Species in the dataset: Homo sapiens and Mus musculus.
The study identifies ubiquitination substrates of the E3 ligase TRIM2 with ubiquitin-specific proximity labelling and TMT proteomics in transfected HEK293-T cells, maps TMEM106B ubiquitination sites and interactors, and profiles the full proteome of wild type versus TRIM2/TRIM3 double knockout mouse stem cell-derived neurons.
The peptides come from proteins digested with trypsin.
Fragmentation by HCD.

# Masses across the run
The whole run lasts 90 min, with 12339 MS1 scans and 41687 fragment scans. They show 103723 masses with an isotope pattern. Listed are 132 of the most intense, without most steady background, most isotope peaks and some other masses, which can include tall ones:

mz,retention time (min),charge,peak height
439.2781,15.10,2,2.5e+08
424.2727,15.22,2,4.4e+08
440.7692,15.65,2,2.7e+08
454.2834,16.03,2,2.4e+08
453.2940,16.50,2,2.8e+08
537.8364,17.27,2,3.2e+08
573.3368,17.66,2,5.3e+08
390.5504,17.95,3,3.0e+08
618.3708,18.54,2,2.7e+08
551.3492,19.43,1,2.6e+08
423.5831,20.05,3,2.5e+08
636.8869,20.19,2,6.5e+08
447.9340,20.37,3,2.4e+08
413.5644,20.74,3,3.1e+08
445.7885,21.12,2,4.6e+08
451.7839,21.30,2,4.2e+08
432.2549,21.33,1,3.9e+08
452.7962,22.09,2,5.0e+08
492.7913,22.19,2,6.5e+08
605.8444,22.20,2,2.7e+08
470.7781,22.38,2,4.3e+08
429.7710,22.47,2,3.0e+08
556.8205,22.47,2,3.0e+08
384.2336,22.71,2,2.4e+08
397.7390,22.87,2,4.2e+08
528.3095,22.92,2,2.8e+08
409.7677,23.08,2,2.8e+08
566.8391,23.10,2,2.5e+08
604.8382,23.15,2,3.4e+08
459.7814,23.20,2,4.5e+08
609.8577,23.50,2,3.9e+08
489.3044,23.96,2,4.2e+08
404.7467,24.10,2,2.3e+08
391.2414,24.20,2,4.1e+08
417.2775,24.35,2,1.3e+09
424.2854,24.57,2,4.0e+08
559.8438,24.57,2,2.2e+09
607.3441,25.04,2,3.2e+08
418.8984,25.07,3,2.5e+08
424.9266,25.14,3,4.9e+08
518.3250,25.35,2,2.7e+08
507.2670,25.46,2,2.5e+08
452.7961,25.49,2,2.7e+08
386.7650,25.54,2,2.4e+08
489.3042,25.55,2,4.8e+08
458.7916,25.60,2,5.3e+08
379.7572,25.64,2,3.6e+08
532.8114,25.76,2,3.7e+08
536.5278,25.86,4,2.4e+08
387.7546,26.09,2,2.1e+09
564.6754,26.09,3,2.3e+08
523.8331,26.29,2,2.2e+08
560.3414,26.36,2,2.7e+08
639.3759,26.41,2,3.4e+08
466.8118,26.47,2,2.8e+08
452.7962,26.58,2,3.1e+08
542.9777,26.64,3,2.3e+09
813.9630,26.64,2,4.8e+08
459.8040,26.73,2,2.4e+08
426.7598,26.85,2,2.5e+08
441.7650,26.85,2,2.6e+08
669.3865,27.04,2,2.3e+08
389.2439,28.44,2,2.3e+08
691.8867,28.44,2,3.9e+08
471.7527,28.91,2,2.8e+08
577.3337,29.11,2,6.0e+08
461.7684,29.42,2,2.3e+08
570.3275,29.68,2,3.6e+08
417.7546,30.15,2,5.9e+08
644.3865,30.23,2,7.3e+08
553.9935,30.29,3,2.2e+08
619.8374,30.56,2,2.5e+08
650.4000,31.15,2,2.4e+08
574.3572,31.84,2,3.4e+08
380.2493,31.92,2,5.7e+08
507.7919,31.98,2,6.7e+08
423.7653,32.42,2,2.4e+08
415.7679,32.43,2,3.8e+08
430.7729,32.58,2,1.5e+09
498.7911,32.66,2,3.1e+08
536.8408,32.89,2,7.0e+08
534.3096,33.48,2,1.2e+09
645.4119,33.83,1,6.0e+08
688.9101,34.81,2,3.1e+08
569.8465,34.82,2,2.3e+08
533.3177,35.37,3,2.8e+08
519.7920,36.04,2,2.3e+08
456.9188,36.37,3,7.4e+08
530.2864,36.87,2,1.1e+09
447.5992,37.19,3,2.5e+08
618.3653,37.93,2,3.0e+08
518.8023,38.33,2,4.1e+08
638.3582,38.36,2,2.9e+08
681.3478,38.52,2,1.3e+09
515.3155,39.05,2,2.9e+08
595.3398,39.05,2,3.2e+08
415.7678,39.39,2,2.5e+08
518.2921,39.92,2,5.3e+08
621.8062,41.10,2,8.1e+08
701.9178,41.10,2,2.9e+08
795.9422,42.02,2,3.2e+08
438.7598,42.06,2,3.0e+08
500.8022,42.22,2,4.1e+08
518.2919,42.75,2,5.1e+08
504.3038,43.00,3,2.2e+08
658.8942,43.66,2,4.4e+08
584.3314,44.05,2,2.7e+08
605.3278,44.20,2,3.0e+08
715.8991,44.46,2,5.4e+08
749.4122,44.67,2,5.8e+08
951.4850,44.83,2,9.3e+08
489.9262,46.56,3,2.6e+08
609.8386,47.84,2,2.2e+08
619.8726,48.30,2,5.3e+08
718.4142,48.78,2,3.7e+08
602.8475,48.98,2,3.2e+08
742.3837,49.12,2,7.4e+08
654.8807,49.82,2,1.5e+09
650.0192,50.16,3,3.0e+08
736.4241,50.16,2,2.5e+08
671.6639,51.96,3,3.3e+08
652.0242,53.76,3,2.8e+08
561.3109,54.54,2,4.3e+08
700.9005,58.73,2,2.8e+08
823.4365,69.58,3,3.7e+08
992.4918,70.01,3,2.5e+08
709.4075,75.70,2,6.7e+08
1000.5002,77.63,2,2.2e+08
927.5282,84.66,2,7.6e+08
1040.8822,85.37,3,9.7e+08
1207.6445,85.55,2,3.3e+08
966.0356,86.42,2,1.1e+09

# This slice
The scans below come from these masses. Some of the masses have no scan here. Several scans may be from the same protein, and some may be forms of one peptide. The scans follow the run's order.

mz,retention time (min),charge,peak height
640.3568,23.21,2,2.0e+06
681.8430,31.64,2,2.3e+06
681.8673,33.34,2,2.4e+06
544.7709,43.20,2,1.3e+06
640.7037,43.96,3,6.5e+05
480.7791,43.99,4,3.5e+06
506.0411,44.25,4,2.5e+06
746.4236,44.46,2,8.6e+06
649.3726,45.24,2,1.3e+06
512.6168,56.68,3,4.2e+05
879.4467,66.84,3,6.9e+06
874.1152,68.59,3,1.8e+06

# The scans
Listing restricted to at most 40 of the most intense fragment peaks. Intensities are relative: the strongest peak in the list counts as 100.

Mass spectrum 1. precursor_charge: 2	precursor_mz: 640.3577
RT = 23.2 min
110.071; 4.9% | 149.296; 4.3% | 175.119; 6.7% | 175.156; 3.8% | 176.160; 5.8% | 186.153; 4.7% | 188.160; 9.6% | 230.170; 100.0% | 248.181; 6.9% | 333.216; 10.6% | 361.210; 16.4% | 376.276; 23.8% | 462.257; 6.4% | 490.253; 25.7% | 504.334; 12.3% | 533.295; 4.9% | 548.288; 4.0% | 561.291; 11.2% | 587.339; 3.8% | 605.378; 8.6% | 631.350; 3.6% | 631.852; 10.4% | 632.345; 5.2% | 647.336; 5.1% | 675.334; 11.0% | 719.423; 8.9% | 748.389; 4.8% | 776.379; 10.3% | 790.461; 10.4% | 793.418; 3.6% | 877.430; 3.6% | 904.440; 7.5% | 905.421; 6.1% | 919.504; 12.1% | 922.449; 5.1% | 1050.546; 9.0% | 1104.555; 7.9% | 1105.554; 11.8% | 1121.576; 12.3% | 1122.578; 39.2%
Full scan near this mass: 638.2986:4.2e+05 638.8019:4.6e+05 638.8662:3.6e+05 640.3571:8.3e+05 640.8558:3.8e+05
Sequence: (+229.16)-MEANTQK(+229.16)
Match probability: 0.99
Other possibilities: none found
Matched peaks:
230.170	cleaved tag
333.216	a1
361.210	b1
376.276	y1
462.257	a2
490.253	b2
504.334	y2
533.295	a3
561.291	b3
605.378	y3
631.350	precursor-H2O^2
647.336	a4
675.334	b4
719.423	y4
748.389	a5
776.379	b5
790.461	y5
904.440	b6
919.504	y6

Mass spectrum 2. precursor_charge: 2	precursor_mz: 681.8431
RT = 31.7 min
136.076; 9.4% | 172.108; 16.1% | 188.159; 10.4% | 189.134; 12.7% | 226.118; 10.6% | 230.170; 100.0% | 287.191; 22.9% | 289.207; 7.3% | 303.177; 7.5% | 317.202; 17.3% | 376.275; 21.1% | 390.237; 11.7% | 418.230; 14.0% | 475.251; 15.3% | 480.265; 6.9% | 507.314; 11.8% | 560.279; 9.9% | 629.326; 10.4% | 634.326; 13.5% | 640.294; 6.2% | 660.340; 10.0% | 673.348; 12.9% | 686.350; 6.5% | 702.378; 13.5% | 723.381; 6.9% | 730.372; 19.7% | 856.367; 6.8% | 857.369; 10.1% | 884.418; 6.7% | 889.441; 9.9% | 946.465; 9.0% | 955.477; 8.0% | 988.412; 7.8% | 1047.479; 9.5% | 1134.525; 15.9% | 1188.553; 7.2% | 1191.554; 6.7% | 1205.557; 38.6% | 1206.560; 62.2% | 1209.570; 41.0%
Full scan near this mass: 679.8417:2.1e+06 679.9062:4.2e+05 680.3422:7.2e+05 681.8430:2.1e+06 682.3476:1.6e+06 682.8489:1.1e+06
Sequence: (+229.16)-SYC(+57.02)SEMK(+229.16)
Match probability: 0.60
Other possibilities: none found
Matched peaks:
136.076	immonium Y
230.170	cleaved tag
289.207	a1
317.202	b1
376.275	y1
480.265	b2
507.314	y2
640.294	b3
723.381	y4
856.367	b5

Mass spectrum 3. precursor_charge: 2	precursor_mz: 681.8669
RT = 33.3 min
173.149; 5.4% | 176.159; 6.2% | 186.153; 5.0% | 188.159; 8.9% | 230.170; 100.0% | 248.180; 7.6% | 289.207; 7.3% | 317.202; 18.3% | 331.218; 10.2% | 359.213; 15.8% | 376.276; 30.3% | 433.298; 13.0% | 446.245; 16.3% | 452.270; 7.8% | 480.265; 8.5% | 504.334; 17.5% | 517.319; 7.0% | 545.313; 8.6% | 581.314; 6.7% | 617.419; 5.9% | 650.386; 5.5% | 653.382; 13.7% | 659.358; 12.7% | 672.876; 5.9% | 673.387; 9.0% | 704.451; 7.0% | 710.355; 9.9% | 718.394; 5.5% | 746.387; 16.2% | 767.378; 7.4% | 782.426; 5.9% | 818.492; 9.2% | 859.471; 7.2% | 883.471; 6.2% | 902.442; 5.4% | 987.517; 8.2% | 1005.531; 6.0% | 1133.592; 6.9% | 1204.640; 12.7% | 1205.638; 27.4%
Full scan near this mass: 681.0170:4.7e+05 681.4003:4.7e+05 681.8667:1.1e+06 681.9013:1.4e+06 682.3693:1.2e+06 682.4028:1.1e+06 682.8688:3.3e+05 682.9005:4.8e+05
Sequence: (+229.16)-SYTEGYGK(+229.16)
Match probability: 0.99
Other possibilities: none found
Matched peaks:
230.170	cleaved tag
289.207	a1
317.202	b1
376.276	y1
433.298	y2
452.270	a2
480.265	b2
581.314	b3
653.382	y4
710.355	b4
767.378	b5
782.426	y5
883.471	y6
Probable second peptide in the scan: (+229.16)-ESVNSIQK(+229.16) (2+), giving b2 446.245, y2 504.334, b3 545.313, y3 617.419, b4 659.358, y4 704.451, b5 746.387, y5 818.492, b6 859.471

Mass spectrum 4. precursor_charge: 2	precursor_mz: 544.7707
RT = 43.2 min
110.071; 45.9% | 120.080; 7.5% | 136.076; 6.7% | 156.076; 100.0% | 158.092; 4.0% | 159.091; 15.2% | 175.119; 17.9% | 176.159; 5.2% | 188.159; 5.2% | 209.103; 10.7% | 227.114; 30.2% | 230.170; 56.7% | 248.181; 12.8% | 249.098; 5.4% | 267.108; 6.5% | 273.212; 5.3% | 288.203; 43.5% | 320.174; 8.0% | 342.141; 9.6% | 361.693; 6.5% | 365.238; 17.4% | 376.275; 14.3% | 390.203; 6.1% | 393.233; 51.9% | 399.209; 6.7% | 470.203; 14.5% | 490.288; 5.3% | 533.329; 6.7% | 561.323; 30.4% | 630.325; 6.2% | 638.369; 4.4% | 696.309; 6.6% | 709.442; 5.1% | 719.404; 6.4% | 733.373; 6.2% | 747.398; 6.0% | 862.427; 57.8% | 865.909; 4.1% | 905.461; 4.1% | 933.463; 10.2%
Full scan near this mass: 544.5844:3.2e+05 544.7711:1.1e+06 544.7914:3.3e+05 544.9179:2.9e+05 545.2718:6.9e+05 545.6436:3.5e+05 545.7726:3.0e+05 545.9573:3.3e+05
Sequence: (+229.16)-YPAWDAH
Match probability: 0.99
Other possibilities: none found
Matched peaks:
110.071	immonium H
136.076	immonium Y
156.076	y1
159.091	immonium W
209.103	y2-H2O
227.114	y2
230.170	cleaved tag
342.141	y3
365.238	a1
393.233	b1
470.203	internal-PAWD
490.288	b2
533.329	a3
561.323	b3
696.309	y6
719.404	a4
747.398	b4
862.427	b5
933.463	b6

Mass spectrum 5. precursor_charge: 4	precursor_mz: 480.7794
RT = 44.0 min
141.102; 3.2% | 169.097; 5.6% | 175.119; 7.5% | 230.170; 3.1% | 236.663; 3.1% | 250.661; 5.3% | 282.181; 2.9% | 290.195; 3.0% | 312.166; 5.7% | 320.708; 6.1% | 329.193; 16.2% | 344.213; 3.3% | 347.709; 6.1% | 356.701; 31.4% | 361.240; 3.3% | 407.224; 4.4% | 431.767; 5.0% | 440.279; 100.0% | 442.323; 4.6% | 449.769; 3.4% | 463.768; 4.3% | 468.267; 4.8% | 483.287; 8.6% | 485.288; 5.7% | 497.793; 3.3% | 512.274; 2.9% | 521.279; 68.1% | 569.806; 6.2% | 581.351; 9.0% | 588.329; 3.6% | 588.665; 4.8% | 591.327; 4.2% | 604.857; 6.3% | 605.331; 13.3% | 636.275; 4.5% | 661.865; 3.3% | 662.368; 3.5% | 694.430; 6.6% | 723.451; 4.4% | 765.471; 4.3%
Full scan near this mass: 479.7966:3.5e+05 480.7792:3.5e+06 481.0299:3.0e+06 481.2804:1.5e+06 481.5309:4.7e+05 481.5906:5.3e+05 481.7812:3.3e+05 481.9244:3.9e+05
Sequence: (+229.16)-NRPDTLDPALLRPGR
Match probability: 0.99
Other possibilities: none found
Matched peaks:
141.102	internal-PA-CO
169.097	internal-PA
175.119	y1
230.170	cleaved tag
250.661	b2^2
282.181	internal-PAL
312.166	y3-NH3
329.193	y3
344.213	b1
356.701	b4^2
407.224	b5^2
431.767	y8-NH3^2
440.279	y8^2
463.768	b6^2
468.267	y4-NH3
483.287	b2-NH3
497.793	y9^2
512.274	b7-H2O^2
521.279	b7^2
569.806	b8^2
581.351	y5-NH3
604.857	y11^2
661.865	b10^2
662.368	y12^2
694.430	y6-NH3
765.471	y7-NH3

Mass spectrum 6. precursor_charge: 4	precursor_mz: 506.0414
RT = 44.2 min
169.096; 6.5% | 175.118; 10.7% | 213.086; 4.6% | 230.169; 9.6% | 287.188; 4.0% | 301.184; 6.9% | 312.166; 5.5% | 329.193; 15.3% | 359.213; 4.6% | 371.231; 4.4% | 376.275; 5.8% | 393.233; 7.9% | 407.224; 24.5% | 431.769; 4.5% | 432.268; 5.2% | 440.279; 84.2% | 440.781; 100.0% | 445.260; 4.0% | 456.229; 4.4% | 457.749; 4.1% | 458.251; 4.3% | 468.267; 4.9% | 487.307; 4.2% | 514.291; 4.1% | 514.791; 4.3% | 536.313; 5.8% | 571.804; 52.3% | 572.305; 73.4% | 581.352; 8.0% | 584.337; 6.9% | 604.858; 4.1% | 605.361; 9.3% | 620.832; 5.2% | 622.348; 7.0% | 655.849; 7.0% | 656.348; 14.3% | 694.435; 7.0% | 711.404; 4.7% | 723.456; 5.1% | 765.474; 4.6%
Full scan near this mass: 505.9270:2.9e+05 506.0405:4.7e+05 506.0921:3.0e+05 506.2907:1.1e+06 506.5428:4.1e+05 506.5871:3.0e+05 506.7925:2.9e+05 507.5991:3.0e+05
Relative to scan 5, this peptide measures about 101.05 Da heavier. Recurring here: scan 5's y1, y3, y8^2 and y11^2. Moved by the same mass, divided by the ion's charge: scan 5's b1 to 445.260 (b2 here), b2^2 to 301.184 (b3^2 here), b4^2 to 407.224 (b5^2 here), b5^2 to 457.749 (b6^2 here), b6^2 to 514.291 (b7^2 here).
Sequence: (+229.16)-TNRPDTLDPALLRPGR
Match probability: 0.99
Other possibilities: none found
Matched peaks:
169.096	internal-PA
175.118	y1
213.086	internal-PD
230.169	cleaved tag
301.184	b3^2
312.166	y3-NH3
329.193	y3
407.224	b5^2
431.769	y8-NH3^2
440.279	y8^2
445.260	b2
457.749	b6^2
458.251	b6^2 iso1
468.267	y4-NH3
514.291	b7^2
514.791	b7^2 iso1
571.804	b8^2
572.305	b8^2 iso1
581.352	y5-NH3
584.337	b3-NH3
604.858	y11^2
655.849	b10^2
694.435	y6-NH3
765.474	y7-NH3

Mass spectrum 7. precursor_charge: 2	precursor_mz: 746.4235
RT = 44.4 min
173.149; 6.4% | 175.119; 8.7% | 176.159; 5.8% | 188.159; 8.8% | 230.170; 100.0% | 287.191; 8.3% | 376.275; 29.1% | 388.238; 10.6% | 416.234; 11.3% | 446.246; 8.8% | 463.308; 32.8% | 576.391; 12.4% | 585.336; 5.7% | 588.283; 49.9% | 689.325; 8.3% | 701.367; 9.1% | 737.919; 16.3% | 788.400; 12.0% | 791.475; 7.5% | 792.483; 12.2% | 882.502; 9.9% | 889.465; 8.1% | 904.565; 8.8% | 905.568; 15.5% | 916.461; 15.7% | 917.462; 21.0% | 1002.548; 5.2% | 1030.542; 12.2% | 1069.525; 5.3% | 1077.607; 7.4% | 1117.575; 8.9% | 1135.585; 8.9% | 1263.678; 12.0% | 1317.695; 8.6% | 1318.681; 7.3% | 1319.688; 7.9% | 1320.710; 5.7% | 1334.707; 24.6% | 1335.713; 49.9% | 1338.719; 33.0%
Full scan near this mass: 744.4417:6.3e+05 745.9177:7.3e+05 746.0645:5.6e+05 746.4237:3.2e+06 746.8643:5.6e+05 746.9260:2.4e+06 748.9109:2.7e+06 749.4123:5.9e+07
Sequence: (+229.16)-GEGDLSQLSK(+229.16)
Match probability: 0.99
Other possibilities: none found
Matched peaks:
230.170	cleaved tag
287.191	b1
376.275	y1
388.238	a2
416.234	b2
463.308	y2
576.391	y3
588.283	b4
701.367	b5
788.400	b6
791.475	y5
904.565	y6
916.461	b7

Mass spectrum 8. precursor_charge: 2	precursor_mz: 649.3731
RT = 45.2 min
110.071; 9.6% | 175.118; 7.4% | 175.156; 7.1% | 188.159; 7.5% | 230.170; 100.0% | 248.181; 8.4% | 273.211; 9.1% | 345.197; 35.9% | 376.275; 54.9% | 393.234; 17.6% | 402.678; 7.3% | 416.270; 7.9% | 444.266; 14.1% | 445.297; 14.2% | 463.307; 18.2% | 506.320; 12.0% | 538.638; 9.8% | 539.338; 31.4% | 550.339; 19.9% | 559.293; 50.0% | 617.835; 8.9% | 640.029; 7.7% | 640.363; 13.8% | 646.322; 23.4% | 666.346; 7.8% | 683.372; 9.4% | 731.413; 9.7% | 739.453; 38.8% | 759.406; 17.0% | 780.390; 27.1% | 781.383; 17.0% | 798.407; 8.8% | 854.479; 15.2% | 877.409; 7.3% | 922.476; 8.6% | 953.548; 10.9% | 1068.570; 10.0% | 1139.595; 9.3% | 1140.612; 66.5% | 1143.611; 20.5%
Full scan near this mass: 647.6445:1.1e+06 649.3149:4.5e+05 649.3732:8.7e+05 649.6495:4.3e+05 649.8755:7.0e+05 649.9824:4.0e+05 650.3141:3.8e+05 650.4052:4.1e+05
Sequence: (+229.16)-DVISDYK(+229.16)
Match probability: 0.85
Other possibilities: none found
Matched peaks:
230.170	cleaved tag
345.197	b1
376.275	y1
416.270	a2
444.266	b2
539.338	y2
640.363	precursor-H2O^2
731.413	a5
759.406	b5
854.479	y5
922.476	b6
953.548	y6

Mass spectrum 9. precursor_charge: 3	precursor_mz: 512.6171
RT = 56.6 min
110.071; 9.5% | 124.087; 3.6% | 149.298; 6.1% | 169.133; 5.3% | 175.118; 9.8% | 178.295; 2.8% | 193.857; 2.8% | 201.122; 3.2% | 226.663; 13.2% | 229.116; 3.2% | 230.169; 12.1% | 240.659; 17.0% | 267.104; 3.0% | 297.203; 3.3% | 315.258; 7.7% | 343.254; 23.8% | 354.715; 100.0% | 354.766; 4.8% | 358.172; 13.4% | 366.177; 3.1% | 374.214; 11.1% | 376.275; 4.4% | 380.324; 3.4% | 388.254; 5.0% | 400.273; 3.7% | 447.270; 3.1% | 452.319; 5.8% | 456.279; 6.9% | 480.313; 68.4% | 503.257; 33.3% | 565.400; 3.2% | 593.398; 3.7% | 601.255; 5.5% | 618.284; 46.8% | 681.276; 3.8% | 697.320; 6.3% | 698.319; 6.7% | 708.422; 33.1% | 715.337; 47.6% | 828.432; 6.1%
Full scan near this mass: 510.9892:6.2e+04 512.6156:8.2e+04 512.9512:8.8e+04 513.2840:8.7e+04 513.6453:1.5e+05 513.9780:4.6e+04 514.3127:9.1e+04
Sequence: (+229.16)-IHIDLPN(+0.98)EQAR
Match probability: 0.99
Other possibilities: none found
Matched peaks:
110.071	immonium H
175.118	y1
201.122	internal-ID-CO
229.116	internal-ID
230.169	cleaved tag
240.659	b2^2
297.203	b3^2
315.258	a1
343.254	b1
354.715	b4^2
358.172	y6^2
366.177	internal-HID
374.214	y3
452.319	a2
480.313	b2
503.257	y4
565.400	a3
593.398	b3
601.255	y5-NH3
618.284	y5
697.320	y6-H2O
708.422	b4
715.337	y6

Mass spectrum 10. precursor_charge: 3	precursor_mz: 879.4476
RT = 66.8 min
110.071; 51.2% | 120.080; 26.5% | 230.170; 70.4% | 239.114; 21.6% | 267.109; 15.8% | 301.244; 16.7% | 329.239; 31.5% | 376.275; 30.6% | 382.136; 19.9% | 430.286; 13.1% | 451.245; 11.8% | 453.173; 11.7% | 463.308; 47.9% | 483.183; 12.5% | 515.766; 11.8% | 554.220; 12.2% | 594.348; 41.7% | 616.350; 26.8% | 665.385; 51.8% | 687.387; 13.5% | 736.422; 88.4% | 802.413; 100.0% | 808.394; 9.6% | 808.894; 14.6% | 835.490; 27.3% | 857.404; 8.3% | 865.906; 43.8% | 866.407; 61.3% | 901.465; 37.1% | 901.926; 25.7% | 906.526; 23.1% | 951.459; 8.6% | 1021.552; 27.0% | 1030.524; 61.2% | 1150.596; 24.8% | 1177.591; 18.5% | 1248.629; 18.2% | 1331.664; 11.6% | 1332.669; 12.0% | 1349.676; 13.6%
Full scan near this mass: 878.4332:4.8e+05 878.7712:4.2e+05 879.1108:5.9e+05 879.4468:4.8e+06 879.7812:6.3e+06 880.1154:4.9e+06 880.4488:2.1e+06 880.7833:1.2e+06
Sequence: no peptide assigned

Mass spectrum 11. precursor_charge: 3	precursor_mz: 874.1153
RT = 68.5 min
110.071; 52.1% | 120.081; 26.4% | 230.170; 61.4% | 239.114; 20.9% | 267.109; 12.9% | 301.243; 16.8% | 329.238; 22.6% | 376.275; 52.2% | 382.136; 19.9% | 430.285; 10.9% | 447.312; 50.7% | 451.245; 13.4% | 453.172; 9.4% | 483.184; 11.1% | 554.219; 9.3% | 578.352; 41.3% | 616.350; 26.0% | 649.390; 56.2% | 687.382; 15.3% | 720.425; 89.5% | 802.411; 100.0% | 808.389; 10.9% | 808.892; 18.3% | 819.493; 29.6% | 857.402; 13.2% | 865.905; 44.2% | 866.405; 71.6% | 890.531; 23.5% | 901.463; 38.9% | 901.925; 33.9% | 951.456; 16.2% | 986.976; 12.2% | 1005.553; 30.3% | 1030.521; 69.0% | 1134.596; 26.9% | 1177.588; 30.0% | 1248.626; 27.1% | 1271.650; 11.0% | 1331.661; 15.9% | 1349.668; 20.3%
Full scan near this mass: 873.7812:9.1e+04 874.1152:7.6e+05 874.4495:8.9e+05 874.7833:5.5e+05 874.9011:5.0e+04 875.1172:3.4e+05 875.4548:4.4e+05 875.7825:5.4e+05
Sequence: (+229.16)-VTGEADVEFATHEDAVAAMAK(+229.16)
Match probability: 0.99
Other possibilities: none found
Matched peaks:
110.071	immonium H
120.081	immonium F
230.170	cleaved tag
239.114	internal-TH
267.109	internal-HE
301.243	a1
329.238	b1
376.275	y1
382.136	internal-HED
430.285	b2
447.312	y2
453.172	internal-HEDA
483.184	internal-THED
578.352	y3
616.350	b4
649.390	y4
687.382	b5
720.425	y5
802.411	b6
808.389	b13^2
808.892	b13^2 iso1
819.493	y6
865.905	b14^2
866.405	b14^2 iso1
890.531	y7
1005.553	y8
1030.521	b8
1134.596	y9
1177.588	b9
1248.626	b10
1271.650	y10
1331.661	b11-H2O
1349.668	b11

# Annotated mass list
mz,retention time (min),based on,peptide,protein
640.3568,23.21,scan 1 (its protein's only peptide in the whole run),(+229.16)-MEANTQK(+229.16),Rps6ka5 (rests on one peptide)
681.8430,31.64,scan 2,(+229.16)-SYC(+57.02)SEMK(+229.16) (uncertain),"Thsd7a, if the peptide is right"
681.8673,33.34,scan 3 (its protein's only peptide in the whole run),(+229.16)-SYTEGYGK(+229.16),Slc38a9 (rests on one peptide)
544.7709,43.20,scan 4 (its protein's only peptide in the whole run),(+229.16)-YPAWDAH,Xkr7 (or a close relative) (rests on one peptide)
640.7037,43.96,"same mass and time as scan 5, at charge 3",(+229.16)-NRPDTLDPALLRPGR,Psmc6
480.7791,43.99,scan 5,(+229.16)-NRPDTLDPALLRPGR,Psmc6
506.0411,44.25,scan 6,(+229.16)-TNRPDTLDPALLRPGR,Psmc6
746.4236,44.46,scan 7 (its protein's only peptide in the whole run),(+229.16)-GEGDLSQLSK(+229.16),Cwc15 (rests on one peptide)
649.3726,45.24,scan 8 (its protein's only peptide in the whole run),(+229.16)-DVISDYK(+229.16),NEB (rests on one peptide)
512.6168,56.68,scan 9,(+229.16)-IHIDLPN(+0.98)EQAR,Psmc6
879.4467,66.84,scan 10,unknown,-
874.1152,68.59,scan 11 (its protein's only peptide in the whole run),(+229.16)-VTGEADVEFATHEDAVAAMAK(+229.16),Hnrnph2 (rests on one peptide)

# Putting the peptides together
- Scans 5, 6 and 9: 3 peptides of 26S proteasome regulatory subunit 10B (Psmc6, P62334). These scans cover residues 279-294 and 299-309 of its 389 residues.